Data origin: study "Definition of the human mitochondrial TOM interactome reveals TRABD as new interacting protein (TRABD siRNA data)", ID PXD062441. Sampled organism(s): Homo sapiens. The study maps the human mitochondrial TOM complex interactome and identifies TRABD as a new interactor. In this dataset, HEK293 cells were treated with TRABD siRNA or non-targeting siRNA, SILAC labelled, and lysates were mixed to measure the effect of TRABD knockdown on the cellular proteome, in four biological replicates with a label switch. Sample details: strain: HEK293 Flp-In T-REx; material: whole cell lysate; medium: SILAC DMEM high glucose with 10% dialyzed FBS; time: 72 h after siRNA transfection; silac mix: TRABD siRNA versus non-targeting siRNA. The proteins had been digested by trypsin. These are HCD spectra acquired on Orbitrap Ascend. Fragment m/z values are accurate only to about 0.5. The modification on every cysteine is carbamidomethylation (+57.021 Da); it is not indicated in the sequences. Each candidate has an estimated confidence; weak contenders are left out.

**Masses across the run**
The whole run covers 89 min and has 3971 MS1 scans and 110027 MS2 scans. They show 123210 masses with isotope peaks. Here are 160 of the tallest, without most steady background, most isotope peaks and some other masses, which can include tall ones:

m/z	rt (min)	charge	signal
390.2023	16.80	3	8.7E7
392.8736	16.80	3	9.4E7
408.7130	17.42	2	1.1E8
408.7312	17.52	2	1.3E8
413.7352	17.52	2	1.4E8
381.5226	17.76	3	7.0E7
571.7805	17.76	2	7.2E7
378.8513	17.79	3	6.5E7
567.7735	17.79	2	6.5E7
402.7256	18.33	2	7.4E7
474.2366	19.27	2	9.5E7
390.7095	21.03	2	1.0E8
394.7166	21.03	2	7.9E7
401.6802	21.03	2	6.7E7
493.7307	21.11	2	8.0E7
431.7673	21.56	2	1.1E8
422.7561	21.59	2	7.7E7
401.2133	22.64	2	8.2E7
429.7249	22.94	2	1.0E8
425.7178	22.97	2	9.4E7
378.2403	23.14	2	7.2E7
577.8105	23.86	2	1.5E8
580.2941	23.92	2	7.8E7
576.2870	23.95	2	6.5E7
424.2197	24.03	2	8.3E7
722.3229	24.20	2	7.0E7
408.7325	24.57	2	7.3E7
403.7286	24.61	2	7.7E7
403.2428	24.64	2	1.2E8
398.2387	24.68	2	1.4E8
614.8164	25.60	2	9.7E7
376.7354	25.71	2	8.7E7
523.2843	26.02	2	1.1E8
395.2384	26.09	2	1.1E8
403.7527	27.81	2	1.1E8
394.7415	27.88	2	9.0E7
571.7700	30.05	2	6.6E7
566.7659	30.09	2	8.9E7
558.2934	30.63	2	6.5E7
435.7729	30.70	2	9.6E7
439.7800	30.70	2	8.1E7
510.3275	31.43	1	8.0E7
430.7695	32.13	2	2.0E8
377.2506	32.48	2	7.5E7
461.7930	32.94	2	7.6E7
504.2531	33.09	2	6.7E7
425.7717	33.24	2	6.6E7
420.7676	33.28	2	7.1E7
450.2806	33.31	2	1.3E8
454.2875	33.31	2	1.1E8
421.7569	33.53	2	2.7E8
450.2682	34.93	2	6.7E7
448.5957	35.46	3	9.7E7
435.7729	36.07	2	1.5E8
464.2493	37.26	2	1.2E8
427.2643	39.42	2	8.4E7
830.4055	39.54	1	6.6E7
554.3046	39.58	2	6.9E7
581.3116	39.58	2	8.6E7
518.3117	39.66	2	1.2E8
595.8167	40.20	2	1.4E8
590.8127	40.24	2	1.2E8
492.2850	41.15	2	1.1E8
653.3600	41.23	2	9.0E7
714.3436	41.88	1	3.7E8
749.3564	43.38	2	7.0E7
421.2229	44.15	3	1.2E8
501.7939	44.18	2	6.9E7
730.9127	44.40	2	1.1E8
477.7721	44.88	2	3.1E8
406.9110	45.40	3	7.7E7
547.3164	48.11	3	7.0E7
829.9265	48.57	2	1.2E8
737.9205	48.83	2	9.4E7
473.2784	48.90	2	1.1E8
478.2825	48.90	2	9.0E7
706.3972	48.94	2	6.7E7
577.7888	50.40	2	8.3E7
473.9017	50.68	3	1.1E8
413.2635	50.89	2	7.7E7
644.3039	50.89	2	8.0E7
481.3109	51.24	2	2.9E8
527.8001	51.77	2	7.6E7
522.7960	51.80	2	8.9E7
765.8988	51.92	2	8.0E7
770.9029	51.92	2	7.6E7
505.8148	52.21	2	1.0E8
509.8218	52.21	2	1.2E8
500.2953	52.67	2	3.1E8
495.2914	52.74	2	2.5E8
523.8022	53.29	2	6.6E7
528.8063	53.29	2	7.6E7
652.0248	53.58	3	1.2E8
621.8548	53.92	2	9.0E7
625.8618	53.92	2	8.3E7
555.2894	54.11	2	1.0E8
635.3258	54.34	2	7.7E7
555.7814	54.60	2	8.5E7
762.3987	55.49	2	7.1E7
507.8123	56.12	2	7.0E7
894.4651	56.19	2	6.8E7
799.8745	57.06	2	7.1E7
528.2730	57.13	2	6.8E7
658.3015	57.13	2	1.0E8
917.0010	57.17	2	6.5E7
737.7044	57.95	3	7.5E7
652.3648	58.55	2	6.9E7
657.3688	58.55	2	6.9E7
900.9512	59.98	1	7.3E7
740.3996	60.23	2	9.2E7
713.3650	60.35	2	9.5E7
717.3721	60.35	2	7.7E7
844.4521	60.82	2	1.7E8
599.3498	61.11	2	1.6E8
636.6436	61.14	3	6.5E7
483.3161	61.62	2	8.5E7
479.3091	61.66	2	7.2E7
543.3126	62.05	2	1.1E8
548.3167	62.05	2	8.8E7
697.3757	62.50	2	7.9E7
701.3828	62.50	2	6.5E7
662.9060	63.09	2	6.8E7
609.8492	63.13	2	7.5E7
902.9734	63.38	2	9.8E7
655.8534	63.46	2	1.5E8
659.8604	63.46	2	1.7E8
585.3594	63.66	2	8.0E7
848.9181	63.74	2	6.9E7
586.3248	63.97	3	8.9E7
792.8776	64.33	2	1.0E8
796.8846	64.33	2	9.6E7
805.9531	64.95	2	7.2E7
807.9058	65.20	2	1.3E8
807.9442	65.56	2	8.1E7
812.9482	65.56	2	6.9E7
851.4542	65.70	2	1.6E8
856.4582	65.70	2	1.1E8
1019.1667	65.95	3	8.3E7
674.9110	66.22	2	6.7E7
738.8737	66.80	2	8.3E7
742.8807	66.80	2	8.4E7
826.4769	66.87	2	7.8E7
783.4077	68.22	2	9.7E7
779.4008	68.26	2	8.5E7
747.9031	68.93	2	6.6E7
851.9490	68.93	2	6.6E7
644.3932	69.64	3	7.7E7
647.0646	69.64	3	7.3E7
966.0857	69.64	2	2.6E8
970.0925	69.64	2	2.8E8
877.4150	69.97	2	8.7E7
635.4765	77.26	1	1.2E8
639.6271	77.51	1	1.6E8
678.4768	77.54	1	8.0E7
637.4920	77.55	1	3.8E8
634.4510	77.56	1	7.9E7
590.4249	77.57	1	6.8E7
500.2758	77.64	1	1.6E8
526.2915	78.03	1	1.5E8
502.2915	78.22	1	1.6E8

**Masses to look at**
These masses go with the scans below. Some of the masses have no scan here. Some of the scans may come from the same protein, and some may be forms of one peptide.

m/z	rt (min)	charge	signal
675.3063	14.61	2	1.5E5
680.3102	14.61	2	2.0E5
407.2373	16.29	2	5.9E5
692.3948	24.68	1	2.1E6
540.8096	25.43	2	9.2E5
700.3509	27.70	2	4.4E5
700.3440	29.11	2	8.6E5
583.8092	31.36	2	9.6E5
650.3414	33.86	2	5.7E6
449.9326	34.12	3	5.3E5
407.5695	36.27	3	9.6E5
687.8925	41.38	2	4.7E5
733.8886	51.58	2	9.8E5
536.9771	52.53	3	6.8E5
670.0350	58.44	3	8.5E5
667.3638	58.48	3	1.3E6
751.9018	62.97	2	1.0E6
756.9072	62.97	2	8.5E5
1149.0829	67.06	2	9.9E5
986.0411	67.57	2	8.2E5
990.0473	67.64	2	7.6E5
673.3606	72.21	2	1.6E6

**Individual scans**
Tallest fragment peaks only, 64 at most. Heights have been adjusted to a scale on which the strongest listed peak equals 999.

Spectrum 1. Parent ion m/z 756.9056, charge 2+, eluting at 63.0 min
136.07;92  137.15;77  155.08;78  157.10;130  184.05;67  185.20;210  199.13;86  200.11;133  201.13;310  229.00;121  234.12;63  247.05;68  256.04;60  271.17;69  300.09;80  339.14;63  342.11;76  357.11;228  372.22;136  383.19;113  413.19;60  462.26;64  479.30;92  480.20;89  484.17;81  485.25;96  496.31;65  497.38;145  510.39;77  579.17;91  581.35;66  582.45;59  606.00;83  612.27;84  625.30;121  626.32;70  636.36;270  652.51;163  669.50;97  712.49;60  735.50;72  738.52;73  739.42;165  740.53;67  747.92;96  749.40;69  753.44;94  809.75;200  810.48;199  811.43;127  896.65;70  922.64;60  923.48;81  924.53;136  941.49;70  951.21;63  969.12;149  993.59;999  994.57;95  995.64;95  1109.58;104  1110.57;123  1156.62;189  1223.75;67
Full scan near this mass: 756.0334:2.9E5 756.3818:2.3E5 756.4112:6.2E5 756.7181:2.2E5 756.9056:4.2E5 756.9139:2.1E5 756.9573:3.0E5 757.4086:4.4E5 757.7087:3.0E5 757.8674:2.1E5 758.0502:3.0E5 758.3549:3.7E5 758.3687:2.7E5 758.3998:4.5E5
Identified fragments: 185.20 -> y1 +R[+10.0083] | 383.19 -> y3 +PT | 636.36 -> y6 +GPV | 749.40 -> y7 +L | 896.65 -> y8 +F | 993.59 -> y9 +P | 497.38 -> y9(2+) | 1156.62 -> y10 +Y | 229.00 -> b2 +DI | 357.11 -> b3 +Q | 339.14 -> b3-18 | 201.13 -> a2 | 747.92 -> prec-18(2+) | 136.07 -> imm. Y | 994.57 -> y9+i
Likeliest peptide: DIQYPFLGPVPTR[+10.0083]
Est. probability: 99%

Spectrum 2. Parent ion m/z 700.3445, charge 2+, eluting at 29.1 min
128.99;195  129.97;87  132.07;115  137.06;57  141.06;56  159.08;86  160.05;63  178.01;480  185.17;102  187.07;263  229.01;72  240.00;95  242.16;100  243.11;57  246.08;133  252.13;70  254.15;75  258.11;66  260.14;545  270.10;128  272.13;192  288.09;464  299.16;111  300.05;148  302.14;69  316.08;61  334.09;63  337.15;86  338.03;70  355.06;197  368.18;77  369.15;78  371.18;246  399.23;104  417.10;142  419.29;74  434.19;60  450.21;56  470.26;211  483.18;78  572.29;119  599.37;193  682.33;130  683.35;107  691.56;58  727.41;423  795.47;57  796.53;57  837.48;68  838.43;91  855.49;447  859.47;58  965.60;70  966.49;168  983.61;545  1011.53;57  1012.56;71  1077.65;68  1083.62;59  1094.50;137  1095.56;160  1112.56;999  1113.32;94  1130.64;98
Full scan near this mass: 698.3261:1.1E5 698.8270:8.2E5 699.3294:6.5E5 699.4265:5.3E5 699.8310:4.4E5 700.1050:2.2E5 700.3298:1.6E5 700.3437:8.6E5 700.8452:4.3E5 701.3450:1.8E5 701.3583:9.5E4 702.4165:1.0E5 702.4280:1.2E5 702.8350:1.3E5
Identified fragments: 185.17 -> y1 +R[+10.0083] | 272.13 -> y2 +S | 371.18 -> y3 +V | 470.26 -> y4 +V | 599.37 -> y5 +E | 727.41 -> y6 +Q | 855.49 -> y7 +Q | 983.61 -> y8 +Q | 1112.56 -> y9 +E | 288.09 -> b2 +TW | 417.10 -> b3 +E | 254.15 -> y2-18 | 837.48 -> y7-18 | 838.43 -> y7-17 | 419.29 -> y7-18(2+) | 965.60 -> y8-18 | 966.49 -> y8-17 | 1094.50 -> y9-18 | 1095.56 -> y9-17 | 270.10 -> b2-18 | 399.23 -> b3-18 | 1011.53 -> b8-18 | 1012.56 -> b8-17 | 260.14 -> a2 | 691.56 -> prec-18(2+) | 159.08 -> imm. W
Likeliest peptide: TWEQQQEVVSR[+10.0083]
Est. probability: 99%

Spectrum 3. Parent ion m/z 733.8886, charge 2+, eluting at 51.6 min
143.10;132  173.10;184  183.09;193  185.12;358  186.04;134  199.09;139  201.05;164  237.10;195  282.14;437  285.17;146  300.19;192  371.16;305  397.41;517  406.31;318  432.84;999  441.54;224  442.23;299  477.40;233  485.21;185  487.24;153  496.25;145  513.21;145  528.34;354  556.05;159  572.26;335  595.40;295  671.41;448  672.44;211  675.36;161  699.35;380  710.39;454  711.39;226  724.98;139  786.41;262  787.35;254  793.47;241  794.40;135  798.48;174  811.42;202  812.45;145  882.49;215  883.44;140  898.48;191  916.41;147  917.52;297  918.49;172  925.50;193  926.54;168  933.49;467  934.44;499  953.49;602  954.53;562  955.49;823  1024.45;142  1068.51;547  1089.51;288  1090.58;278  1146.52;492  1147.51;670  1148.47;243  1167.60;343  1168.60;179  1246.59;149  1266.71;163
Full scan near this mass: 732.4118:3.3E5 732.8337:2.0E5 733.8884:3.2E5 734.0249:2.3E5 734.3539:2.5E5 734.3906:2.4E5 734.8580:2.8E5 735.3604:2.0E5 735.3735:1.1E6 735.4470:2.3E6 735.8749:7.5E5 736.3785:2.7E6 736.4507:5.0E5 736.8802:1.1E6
Identified fragments: 513.21 -> y5 | 699.35 -> y6 +W | 898.48 -> y8 +AQ | 955.49 -> y9 +G | 1068.51 -> y10 +L | 1167.60 -> y11 +V | 1266.71 -> y12 +V | 201.05 -> b2 +VT | 300.19 -> b3 +V | 496.25 -> y5-17 | 183.09 -> b2-18 | 282.14 -> b3-18 | 173.10 -> a2 | 724.98 -> prec-18(2+) | 1168.60 -> y11+i
Likeliest peptide: VTVVLGAQWGDEGK[+8.0142]
Est. probability: 99%

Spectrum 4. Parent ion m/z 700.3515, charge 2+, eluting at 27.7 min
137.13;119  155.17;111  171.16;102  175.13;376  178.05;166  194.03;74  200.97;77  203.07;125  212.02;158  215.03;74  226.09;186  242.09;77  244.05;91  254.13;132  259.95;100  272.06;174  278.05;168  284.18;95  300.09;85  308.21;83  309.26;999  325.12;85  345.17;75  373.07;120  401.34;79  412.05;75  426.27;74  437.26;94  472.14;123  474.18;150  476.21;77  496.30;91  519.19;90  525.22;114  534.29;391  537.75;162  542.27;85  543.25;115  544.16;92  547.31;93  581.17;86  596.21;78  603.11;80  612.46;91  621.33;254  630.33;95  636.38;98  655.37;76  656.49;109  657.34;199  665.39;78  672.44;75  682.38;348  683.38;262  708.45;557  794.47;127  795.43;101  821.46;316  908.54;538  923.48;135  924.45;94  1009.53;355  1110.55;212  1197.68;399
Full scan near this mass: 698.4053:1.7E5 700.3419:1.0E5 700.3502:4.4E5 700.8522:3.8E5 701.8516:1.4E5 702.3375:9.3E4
Identified fragments: 155.17 -> y1 +K[+8.0142] | 212.02 -> y2 +G | 309.26 -> y3 +P | 437.26 -> y4 +Q | 534.29 -> y5 +P | 621.33 -> y6 +S | 708.45 -> y7 +S | 821.46 -> y8 +I | 908.54 -> y9 +S | 1009.53 -> y10 +T | 1110.55 -> y11 +T | 1197.68 -> y12 +S | 203.07 -> b2 +AM | 137.13 -> y1-18 | 194.03 -> y2-18 | 272.06 -> b3-18 | 373.07 -> b4-18 | 474.18 -> b5-18 | 175.13 -> a2
Likeliest peptide: AMSTTSISSPQPGK[+8.0142]
Est. probability: 99%

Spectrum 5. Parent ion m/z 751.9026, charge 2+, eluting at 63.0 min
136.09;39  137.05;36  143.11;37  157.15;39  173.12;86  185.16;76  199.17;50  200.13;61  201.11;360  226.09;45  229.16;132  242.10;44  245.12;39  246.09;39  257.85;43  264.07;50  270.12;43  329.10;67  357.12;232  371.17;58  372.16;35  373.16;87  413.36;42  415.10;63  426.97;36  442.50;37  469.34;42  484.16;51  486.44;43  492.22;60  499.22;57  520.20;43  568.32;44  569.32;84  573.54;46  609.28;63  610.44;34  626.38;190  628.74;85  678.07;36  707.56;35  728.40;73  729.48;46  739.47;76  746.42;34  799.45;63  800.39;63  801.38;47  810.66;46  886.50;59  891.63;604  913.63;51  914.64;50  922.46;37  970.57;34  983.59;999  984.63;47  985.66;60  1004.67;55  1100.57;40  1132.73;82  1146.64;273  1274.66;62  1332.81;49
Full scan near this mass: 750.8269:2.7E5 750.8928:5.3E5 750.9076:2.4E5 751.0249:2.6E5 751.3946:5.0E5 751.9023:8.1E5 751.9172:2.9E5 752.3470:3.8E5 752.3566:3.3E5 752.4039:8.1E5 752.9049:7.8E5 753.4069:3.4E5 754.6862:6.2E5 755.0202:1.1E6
Against scan 1, the neutral mass is about 10.01 Da lighter. The peaks in common include scan 1's b2 and b3. Shifted by that mass: scan 1's y3 to 373.16, y6 to 626.38, y7 to 739.47, y8 to 886.50, y9 to 983.59.
Identified fragments: 373.16 -> y3 +PTR | 569.32 -> y5 +PV | 626.38 -> y6 +G | 739.47 -> y7 +L | 886.50 -> y8 +F | 983.59 -> y9 +P | 1146.64 -> y10 +Y | 1274.66 -> y11 +Q | 229.16 -> b2 +DI | 357.12 -> b3 +Q | 520.20 -> b4 +Y | 157.15 -> y1-18 | 609.28 -> y6-17 | 628.74 -> y11-18(2+) | 746.42 -> b6-18 | 201.11 -> a2 | 329.10 -> a3 | 492.22 -> a4 | 136.09 -> imm. Y | 610.44 -> y6-17+i | 984.63 -> y9+i
Likeliest peptide: DIQYPFLGPVPTR
Est. probability: 99%

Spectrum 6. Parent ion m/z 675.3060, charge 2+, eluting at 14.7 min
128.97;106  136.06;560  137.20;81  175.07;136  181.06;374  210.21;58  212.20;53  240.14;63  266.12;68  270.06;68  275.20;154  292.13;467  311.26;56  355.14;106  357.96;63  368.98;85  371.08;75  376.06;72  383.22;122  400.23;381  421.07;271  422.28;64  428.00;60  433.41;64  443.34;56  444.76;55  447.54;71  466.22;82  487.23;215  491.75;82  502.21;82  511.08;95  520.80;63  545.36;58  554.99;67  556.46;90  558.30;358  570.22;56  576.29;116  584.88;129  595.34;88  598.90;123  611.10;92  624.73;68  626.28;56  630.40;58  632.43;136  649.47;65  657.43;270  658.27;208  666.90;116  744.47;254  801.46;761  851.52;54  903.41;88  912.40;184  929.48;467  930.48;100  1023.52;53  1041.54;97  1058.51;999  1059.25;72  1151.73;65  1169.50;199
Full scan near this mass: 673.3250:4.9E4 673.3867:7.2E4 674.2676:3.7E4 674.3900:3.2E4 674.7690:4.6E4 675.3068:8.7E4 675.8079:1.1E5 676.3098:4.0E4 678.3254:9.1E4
Identified fragments: 175.07 -> y1 +R | 400.23 -> y3 +PQ | 487.23 -> y4 +S | 558.30 -> y5 +A | 744.47 -> y7 +GE | 801.46 -> y8 +G | 929.48 -> y9 +Q | 1058.51 -> y10 +E | 292.13 -> b2 +YQ | 421.07 -> b3 +E | 383.22 -> y3-17 | 912.40 -> y9-17 | 1041.54 -> y10-17 | 520.80 -> y10-18(2+) | 1169.50 -> y11-17 | 584.88 -> y11-18(2+) | 275.20 -> b2-17 | 930.48 -> y9+i
Likeliest peptide: YQEQGGEASPQR
Est. probability: 99%

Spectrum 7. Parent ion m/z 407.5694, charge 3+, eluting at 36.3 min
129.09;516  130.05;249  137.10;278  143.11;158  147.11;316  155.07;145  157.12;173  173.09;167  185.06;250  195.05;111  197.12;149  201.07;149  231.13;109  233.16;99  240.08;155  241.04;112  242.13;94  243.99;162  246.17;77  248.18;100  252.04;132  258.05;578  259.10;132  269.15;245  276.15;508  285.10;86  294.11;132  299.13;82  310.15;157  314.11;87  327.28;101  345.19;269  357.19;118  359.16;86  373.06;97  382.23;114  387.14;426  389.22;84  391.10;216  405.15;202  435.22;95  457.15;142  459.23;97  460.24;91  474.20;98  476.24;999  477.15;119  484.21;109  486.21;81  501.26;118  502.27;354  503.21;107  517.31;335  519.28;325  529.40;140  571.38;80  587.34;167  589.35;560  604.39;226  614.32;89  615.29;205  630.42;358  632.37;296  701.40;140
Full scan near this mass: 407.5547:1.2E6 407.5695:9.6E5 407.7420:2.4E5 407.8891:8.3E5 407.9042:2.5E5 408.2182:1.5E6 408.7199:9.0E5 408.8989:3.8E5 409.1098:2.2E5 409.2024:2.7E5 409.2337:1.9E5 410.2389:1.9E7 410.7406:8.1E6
Identified fragments: 185.06 -> y1 +R[+10.0083] | 502.27 -> y4 +EST | 615.29 -> y5 +L | 486.21 -> y8(2+) +NLE | 519.28 -> b9(2+) | 233.16 -> b2-17 | 373.06 -> y3 or y6(2+) | 503.21 -> y4+i
Likeliest peptide: K[+8.0142]LNLELESTR[+10.0083]
Est. probability: 99%

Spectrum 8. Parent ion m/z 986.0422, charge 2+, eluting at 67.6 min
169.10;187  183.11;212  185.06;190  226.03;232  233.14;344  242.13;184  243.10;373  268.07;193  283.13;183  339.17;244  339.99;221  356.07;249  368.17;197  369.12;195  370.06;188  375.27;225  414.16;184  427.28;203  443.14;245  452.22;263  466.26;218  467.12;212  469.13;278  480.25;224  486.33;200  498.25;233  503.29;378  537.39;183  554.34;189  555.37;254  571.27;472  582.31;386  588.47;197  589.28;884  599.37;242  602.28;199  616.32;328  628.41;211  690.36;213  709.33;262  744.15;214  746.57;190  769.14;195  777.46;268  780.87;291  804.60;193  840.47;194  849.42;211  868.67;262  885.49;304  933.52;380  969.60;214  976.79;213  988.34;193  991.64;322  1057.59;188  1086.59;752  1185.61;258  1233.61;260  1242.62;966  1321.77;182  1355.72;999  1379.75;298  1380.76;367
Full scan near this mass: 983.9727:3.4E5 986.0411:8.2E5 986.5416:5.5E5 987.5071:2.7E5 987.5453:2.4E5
Identified fragments: 589.28 -> y5 | 690.36 -> y6 +T | 777.46 -> y7 +S | 1086.59 -> y10 +VPL | 1185.61 -> y11 +V | 1242.62 -> y12 +G | 1355.72 -> y13 +L | 375.27 -> b3 +FIN | 503.29 -> b4 +Q | 616.32 -> b5 +L | 885.49 -> b8 +LGV | 571.27 -> y5-18 | 243.10 -> b2-18 | 599.37 -> b5-17 | 233.14 -> a2
Likeliest peptide: FINQLLGVVPLSTPTEDK
Est. probability: 99%

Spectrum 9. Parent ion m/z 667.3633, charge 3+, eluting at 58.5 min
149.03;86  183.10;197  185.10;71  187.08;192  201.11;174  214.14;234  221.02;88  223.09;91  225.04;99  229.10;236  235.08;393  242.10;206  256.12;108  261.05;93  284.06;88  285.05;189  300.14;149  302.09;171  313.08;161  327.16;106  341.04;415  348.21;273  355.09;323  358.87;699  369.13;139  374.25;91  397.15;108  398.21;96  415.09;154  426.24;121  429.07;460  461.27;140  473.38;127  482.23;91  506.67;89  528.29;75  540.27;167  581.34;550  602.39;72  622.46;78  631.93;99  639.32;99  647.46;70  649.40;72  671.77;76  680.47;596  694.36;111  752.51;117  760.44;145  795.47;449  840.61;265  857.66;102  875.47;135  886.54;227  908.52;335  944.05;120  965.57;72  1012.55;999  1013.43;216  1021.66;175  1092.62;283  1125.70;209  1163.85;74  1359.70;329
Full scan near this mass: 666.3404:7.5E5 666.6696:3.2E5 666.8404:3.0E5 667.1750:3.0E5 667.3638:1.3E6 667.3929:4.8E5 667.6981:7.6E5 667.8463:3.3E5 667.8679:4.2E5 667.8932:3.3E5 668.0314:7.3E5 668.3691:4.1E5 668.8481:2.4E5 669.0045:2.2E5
Identified fragments: 261.05 -> y2 +NK | 374.25 -> y3 +L | 473.38 -> y4 +V | 602.39 -> y5 +E | 1012.55 -> y9 | 506.67 -> y9(2+) | 1125.70 -> y10 +I | 631.93 -> y11(2+) +H | 1359.70 -> y12 +P | 680.47 -> y12(2+) | 886.54 -> y16(2+) | 944.05 -> y17(2+) +D | 229.10 -> b2 +LD | 415.09 -> b4 +GE | 528.29 -> b5 +I | 875.47 -> b8 +IPH | 397.15 -> b4-18 | 201.11 -> a2 | 1013.43 -> y9+i
Likeliest peptide: LDGEIIPHIPANQEVLNK
Est. probability: 99%

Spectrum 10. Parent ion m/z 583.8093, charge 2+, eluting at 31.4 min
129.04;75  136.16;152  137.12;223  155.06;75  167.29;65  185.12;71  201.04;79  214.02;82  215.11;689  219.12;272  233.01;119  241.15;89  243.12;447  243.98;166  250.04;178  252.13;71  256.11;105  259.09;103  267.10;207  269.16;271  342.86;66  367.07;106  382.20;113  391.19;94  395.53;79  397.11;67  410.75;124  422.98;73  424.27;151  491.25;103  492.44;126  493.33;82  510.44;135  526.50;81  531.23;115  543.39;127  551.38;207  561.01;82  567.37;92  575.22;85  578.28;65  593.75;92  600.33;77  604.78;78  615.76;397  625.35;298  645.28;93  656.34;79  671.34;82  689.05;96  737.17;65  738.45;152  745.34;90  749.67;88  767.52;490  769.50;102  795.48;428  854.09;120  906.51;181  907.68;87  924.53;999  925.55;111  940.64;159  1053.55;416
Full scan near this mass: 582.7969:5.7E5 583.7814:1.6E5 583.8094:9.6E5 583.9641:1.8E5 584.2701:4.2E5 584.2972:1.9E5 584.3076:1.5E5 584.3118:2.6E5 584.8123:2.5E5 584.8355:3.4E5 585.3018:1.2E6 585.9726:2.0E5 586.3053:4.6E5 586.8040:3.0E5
Identified fragments: 155.06 -> y1 +K[+8.0142] | 269.16 -> y2 +N | 382.20 -> y3 +I | 510.44 -> y4 +Q | 625.35 -> y5 +D | 738.45 -> y6 +L | 795.48 -> y7 +G | 924.53 -> y8 +E | 1053.55 -> y9 +E | 243.12 -> b2 +IE | 137.12 -> y1-18 | 252.13 -> y2-17 | 906.51 -> y8-18 | 215.11 -> a2 | 907.68 -> y8-18+i | 925.55 -> y8+i
Likeliest peptide: IEEGLDQINK[+8.0142]
Est. probability: 99%

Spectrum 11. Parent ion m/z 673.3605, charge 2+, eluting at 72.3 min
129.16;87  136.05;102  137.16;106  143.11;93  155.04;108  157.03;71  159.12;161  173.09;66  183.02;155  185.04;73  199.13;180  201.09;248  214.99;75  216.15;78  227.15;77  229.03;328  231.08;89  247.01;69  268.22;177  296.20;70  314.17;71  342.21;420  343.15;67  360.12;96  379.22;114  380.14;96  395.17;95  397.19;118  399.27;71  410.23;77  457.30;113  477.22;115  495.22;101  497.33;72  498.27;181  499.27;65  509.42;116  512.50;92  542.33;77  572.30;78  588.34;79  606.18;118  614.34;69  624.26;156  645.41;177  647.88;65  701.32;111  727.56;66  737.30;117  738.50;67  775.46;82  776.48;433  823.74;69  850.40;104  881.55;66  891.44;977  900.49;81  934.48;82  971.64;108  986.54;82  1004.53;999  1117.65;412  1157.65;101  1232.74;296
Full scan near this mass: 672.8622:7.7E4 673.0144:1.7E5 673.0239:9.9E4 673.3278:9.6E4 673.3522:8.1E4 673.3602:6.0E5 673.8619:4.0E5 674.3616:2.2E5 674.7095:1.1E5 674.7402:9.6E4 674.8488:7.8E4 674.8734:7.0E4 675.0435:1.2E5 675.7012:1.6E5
Identified fragments: 155.04 -> y1 +K[+8.0142] | 268.22 -> y2 +I | 397.19 -> y3 +E | 498.27 -> y4 +T | 645.41 -> y5 +F | 776.48 -> y6 +M | 891.44 -> y7 +D | 1004.53 -> y8 +L | 1117.65 -> y9 +I | 1232.74 -> y10 +D | 229.03 -> b2 +LD | 342.21 -> b3 +I | 701.32 -> b6 +LDM | 137.16 -> y1-18 | 379.22 -> y3-18 | 986.54 -> y8-18 | 201.09 -> a2 | 314.17 -> a3 | 542.33 -> a5 | 499.27 -> y4+i
Likeliest peptide: LDILDMFTEIK[+8.0142]
Est. probability: 99%

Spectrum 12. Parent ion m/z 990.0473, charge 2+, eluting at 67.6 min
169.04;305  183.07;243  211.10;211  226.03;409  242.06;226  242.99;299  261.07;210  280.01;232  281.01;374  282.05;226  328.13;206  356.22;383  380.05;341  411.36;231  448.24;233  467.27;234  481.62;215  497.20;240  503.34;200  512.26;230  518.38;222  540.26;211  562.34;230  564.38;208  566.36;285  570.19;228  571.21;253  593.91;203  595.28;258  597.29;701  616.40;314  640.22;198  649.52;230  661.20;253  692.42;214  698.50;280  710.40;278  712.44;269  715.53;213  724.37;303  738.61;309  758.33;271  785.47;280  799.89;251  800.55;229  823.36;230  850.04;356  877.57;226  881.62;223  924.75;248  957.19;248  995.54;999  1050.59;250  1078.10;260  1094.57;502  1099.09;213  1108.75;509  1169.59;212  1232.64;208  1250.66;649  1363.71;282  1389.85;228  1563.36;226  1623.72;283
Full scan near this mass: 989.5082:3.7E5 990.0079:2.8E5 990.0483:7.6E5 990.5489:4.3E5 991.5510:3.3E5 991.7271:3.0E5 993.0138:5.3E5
Against scan 8, the neutral mass is about 8.01 Da heavier. Recurring here: that scan's b4 and b5. Moved by the same mass: that scan's y5 to 597.29, y6 to 698.50, y7 to 785.47, y10 to 1094.57, y12 to 1250.66.
Identified fragments: 597.29 -> y5 | 698.50 -> y6 +T | 785.47 -> y7 +S | 995.54 -> y9 +PL | 1094.57 -> y10 +V | 1250.66 -> y12 +GV | 1363.71 -> y13 +L | 261.07 -> b2 +FI | 503.34 -> b4 +NQ | 616.40 -> b5 +L | 1232.64 -> y12-18 | 712.44 -> b6-17
Likeliest peptide: FINQLLGVVPLSTPTEDK[+8.0142]
Est. probability: 99%

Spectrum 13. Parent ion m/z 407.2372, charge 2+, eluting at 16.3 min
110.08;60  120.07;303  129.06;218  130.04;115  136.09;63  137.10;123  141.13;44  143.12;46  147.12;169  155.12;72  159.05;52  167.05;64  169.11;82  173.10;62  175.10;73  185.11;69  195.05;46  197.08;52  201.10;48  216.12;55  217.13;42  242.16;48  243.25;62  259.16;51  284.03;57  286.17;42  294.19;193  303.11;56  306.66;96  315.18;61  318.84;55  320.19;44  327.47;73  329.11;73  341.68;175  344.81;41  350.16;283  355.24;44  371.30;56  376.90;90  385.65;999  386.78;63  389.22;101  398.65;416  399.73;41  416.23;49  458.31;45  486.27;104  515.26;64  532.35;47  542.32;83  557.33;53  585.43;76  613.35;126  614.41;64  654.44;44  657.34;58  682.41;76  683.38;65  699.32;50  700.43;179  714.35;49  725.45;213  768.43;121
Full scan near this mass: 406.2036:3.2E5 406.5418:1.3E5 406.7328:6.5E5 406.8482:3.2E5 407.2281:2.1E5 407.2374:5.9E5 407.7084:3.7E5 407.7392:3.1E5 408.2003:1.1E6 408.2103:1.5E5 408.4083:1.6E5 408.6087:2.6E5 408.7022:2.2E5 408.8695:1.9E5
Identified fragments: 175.10 -> y1 +R | 329.11 -> y3 +GP | 416.23 -> y4 +S | 700.43 -> y7 +ARG | 185.11 -> b2 +LA | 542.32 -> b6 | 682.41 -> y7-18 | 167.05 -> b2-18 | 398.65 -> prec-18(2+)
Likeliest peptide: LARGSGPR
Est. probability: 95%

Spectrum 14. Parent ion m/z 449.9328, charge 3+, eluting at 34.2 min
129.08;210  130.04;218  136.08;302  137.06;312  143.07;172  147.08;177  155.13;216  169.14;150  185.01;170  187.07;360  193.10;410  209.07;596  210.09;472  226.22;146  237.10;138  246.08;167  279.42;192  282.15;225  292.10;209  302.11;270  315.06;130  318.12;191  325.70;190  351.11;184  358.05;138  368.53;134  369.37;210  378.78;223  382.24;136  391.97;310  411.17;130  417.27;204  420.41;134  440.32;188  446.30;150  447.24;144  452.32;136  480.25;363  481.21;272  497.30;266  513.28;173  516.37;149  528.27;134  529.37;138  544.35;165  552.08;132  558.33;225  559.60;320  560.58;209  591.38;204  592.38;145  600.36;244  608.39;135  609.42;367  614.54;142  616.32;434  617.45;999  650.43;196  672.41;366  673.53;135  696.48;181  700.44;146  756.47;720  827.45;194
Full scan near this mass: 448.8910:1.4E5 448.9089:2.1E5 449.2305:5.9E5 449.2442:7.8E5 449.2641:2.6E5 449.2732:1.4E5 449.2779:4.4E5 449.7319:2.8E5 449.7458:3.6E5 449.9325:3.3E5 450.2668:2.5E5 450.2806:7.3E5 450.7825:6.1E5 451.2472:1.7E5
Identified fragments: 155.13 -> y1 +K[+8.0142] | 318.12 -> y2 +Y | 446.30 -> y3 +Q | 559.60 -> y4 +L | 616.32 -> y5 +G | 440.32 -> y7(2+) +R[+10.0083]P | 137.06 -> y1-18 | 136.08 -> imm. Y
Likeliest peptide: LNQIR[+10.0083]PGLQYK[+8.0142]
Est. probability: 99%

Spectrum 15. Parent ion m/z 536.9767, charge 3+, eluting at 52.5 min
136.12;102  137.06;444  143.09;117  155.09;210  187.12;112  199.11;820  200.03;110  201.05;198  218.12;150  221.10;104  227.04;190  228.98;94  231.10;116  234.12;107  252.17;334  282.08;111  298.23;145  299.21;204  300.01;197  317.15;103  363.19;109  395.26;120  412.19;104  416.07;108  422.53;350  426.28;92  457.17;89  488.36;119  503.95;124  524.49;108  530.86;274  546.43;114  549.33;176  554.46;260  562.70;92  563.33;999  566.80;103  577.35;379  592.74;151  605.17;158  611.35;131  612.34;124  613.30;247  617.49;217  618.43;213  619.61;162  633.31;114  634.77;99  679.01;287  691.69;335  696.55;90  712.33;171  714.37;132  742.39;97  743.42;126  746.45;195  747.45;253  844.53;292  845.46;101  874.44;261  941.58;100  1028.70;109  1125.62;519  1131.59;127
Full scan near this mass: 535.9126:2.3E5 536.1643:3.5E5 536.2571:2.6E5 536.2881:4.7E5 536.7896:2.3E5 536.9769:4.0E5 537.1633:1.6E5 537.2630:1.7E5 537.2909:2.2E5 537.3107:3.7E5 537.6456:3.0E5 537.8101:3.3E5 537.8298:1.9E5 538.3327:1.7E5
Identified fragments: 155.09 -> y1 +K[+8.0142] | 252.17 -> y2 +P | 577.35 -> y5 +PVE | 714.37 -> y6 +H | 941.58 -> y8 +LN | 1028.70 -> y9 +S | 1125.62 -> y10 +P | 563.33 -> y10(2+) | 691.69 -> y13(2+) +SGL | 137.06 -> y1-18 | 234.12 -> y2-18 | 363.19 -> y3-18 | 199.11 -> a2
Likeliest peptide: LISGLPSLNHPVEPK[+8.0142]
Est. probability: 99%

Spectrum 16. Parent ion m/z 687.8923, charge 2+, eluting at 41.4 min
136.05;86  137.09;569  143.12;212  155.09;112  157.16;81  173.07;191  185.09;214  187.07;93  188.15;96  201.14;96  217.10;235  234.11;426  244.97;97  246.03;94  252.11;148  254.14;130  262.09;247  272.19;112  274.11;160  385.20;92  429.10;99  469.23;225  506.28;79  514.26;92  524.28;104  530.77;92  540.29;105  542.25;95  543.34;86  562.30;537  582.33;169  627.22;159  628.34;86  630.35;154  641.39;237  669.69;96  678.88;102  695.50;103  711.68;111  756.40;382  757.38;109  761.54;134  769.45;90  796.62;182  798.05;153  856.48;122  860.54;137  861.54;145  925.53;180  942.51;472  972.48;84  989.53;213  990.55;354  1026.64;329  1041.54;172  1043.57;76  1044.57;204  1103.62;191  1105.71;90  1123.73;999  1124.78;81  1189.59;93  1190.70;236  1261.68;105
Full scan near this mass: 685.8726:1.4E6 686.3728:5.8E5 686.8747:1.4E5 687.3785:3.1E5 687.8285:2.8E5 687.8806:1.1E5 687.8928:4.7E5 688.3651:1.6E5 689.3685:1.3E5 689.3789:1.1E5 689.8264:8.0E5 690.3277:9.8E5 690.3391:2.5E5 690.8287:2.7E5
Identified fragments: 155.09 -> y1 +K[+8.0142] | 254.14 -> y2 +V | 469.23 -> y4 +NT | 582.33 -> y5 +L | 695.50 -> y6 +L | 796.62 -> y7 +T | 925.53 -> y8 +E | 1026.64 -> y9 +T | 1123.73 -> y10 +P | 630.35 -> y11(2+) +K[+8.0142] | 252.11 -> b2 +DK[+8.0142] | 137.09 -> y1-18 | 1105.71 -> y10-18 | 234.11 -> b2-18 | 1103.62 -> b10-18 | 562.30 -> y10(2+) or b5-17 | 678.88 -> prec-18(2+) | 1124.78 -> y10+i
Likeliest peptide: DK[+8.0142]PTETLLNTVK[+8.0142]
Est. probability: 99%

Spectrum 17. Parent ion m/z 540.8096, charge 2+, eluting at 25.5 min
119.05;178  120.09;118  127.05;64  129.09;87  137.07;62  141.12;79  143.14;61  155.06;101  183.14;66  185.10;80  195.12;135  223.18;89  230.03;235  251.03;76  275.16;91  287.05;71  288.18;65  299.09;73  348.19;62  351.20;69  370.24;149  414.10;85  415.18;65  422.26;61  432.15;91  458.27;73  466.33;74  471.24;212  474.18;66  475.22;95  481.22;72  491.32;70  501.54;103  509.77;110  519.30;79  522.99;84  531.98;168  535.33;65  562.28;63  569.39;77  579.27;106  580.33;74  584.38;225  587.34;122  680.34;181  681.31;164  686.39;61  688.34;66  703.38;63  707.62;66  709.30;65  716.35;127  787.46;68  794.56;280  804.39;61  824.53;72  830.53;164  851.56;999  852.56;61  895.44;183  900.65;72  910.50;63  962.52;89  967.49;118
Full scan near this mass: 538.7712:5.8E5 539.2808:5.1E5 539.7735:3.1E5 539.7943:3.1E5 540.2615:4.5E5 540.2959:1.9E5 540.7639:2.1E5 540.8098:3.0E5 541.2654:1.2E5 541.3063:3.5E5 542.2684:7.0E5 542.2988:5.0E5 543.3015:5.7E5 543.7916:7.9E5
Identified fragments: 155.06 -> y1 +K[+8.0142] | 299.09 -> y3 +SG | 370.24 -> y4 +A | 471.24 -> y5 +T | 584.38 -> y6 +L | 794.56 -> y8 +PI | 851.56 -> y9 +G | 230.03 -> b2 +TQ | 287.05 -> b3 +G | 137.07 -> y1-18 | 195.12 -> y2-17 | 962.52 -> y10-17 | 531.98 -> prec-18(2+)
Likeliest peptide: TQGPILTASGK[+8.0142]
Est. probability: 99%

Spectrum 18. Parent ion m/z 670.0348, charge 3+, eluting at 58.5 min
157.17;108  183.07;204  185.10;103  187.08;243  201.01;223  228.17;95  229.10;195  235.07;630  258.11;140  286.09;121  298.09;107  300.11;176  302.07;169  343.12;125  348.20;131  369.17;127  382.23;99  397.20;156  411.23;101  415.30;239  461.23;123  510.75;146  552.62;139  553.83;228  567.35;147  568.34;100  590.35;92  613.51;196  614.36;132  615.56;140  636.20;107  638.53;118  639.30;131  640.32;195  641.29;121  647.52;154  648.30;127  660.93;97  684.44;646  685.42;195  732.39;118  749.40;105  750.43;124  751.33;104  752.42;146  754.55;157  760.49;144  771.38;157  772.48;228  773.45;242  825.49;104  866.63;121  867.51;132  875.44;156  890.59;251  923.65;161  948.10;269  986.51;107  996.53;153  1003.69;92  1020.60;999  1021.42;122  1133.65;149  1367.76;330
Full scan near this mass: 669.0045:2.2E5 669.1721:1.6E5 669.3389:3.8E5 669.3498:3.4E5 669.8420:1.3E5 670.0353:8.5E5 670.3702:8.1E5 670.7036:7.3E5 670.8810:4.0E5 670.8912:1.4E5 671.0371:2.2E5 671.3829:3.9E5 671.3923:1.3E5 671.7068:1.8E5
Relative to scan 9, this peptide measures about 8.01 Da heavier. The peaks in common include scan 9's b2, b4 and b8. Moved by the same mass, divided by the ion's charge: that scan's y3 to 382.23, y9 to 1020.60, y9(2+) to 510.75, y10 to 1133.65, y12 to 1367.76.
Identified fragments: 382.23 -> y3 +LNK[+8.0142] | 923.65 -> y8 | 1020.60 -> y9 +P | 510.75 -> y9(2+) | 1133.65 -> y10 +I | 567.35 -> y10(2+) | 1367.76 -> y12 +PH | 684.44 -> y12(2+) | 890.59 -> y16(2+) | 948.10 -> y17(2+) +D | 229.10 -> b2 +LD | 286.09 -> b3 +G | 415.30 -> b4 +E | 875.44 -> b8 | 397.20 -> b4-18 | 258.11 -> a3 | 636.20 -> y11(2+) or b12(2+) | 1021.42 -> y9+i
Likeliest peptide: LDGEIIPHIPANQEVLNK[+8.0142]
Est. probability: 99%

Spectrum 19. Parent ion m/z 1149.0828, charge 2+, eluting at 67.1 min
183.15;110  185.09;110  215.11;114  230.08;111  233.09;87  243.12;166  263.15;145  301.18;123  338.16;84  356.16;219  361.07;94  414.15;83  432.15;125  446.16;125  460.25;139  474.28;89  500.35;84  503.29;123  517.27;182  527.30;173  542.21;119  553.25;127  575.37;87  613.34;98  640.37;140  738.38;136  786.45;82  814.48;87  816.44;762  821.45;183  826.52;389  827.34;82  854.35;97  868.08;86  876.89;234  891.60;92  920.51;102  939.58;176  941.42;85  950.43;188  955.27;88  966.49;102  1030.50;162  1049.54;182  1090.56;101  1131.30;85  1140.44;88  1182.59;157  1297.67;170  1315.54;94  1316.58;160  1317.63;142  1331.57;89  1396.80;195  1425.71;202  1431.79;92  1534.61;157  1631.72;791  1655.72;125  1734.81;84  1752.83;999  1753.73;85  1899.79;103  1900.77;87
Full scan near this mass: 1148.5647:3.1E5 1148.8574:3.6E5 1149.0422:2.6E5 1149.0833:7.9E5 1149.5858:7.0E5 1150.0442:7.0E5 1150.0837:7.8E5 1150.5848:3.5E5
Identified fragments: 185.09 -> y1 +R[+10.0083] | 414.15 -> y3 +QT | 640.37 -> y5 +LL | 826.52 -> y7 +GE | 939.58 -> y8 +I | 1182.59 -> y10 +NE | 1297.67 -> y11 +D | 1425.71 -> y12 +Q | 1655.72 -> y14 +TE | 1752.83 -> y15 +P | 876.89 -> y15(2+) | 1899.79 -> y16 +F | 950.43 -> y16(2+) | 1734.81 -> y15-18 | 868.08 -> y15-18(2+) | 1090.56 -> y20-18(2+) | 854.35 -> b9-18 | 517.27 -> a6 | 527.30 -> y4 or b6-18 | 827.34 -> y7+i | 1753.73 -> y15+i | 1900.77 -> y16+i
Likeliest peptide: VGIGAFPTEQDNEIGELLQTR[+10.0083]
Est. probability: 99%

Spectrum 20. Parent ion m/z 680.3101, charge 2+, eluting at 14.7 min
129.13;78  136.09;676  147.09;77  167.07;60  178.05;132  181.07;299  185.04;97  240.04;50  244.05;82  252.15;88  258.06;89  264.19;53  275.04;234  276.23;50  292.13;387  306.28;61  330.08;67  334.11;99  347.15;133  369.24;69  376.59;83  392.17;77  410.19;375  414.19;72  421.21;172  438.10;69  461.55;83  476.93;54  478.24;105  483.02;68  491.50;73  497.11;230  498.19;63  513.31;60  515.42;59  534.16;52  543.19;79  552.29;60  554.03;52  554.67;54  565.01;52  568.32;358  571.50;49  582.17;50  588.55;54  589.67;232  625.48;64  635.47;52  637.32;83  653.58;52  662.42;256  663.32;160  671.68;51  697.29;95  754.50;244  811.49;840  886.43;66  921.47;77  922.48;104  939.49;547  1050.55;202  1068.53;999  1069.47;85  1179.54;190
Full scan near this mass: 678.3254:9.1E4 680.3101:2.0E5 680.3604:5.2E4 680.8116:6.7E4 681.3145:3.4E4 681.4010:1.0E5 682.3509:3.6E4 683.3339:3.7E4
Against scan 6, this peptide measures about 10.01 Da heavier. The peaks in common include that scan's b2 and b3. Shifted by that mass: scan 6's y1 to 185.04, y3 to 410.19, y5 to 568.32, y7 to 754.50, y8 to 811.49.
Identified fragments: 185.04 -> y1 +R[+10.0083] | 410.19 -> y3 +PQ | 568.32 -> y5 +AS | 697.29 -> y6 +E | 754.50 -> y7 +G | 811.49 -> y8 +G | 939.49 -> y9 +Q | 1068.53 -> y10 +E | 292.13 -> b2 +YQ | 421.21 -> b3 +E | 663.32 -> b6 +QGG | 167.07 -> y1-18 | 392.17 -> y3-18 | 921.47 -> y9-18 | 922.48 -> y9-17 | 1050.55 -> y10-18 | 1179.54 -> y11-17 | 275.04 -> b2-17 | 264.19 -> a2 | 1069.47 -> y10+i
Likeliest peptide: YQEQGGEASPQR[+10.0083]
Est. probability: 99%

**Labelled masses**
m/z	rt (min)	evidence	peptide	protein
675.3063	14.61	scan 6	YQEQGGEASPQR	DBNL
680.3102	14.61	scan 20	YQEQGGEASPQR[+10.0083]	DBNL
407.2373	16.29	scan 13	LARGSGPR	TOGARAM2
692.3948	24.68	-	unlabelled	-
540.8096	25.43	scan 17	TQGPILTASGK[+8.0142]	STRBP
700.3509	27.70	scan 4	AMSTTSISSPQPGK[+8.0142]	DBNL
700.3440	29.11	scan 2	TWEQQQEVVSR[+10.0083]	DBNL
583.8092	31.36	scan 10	IEEGLDQINK[+8.0142]	SNAP23
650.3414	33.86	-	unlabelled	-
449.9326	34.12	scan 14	LNQIR[+10.0083]PGLQYK[+8.0142]	STRBP
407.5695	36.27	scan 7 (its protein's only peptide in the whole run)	K[+8.0142]LNLELESTR[+10.0083]	ARHGAP29 (rests on one peptide)
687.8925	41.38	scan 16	DK[+8.0142]PTETLLNTVK[+8.0142]	STRBP
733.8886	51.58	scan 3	VTVVLGAQWGDEGK[+8.0142]	ADSS2 (or a close relative)
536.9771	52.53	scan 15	LISGLPSLNHPVEPK[+8.0142]	NAA25
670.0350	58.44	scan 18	LDGEIIPHIPANQEVLNK[+8.0142]	ADSS2
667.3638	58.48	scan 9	LDGEIIPHIPANQEVLNK	ADSS2
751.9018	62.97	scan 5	DIQYPFLGPVPTR	NAA25
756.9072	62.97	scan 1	DIQYPFLGPVPTR[+10.0083]	NAA25
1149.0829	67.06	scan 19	VGIGAFPTEQDNEIGELLQTR[+10.0083]	ADSS2
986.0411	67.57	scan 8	FINQLLGVVPLSTPTEDK	NAA25
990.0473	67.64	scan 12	FINQLLGVVPLSTPTEDK[+8.0142]	NAA25
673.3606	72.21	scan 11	LDILDMFTEIK[+8.0142]	ADSS2

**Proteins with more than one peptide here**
- Scans 1, 5, 8, 12 and 15: 3 peptides of N-alpha-acetyltransferase 25, NatB auxiliary subunit (NAA25, Q14CX7). These scans cover residues 384-401, 696-710 and 748-760 of its 972 residues.
- Scans 2, 4, 6 and 20: 3 peptides of Drebrin-like protein (DBNL, Q9UJU6). These scans cover residues 224-246 and 267-280 of its 430 residues.
- Scans 3, 9, 11, 18 and 19: 4 peptides of Adenylosuccinate synthetase isozyme 2 (ADSS2, P30520). These scans cover residues 30-43, 304-324, 363-373 and 380-397 of its 456 residues. 1 of the peptides could also come from a close relative.
- Scans 14, 16 and 17: 3 peptides of Spermatid perinuclear RNA-binding protein (STRBP, Q96SI9). These scans cover residues 111-122, 395-405 and 502-512 of its 672 residues.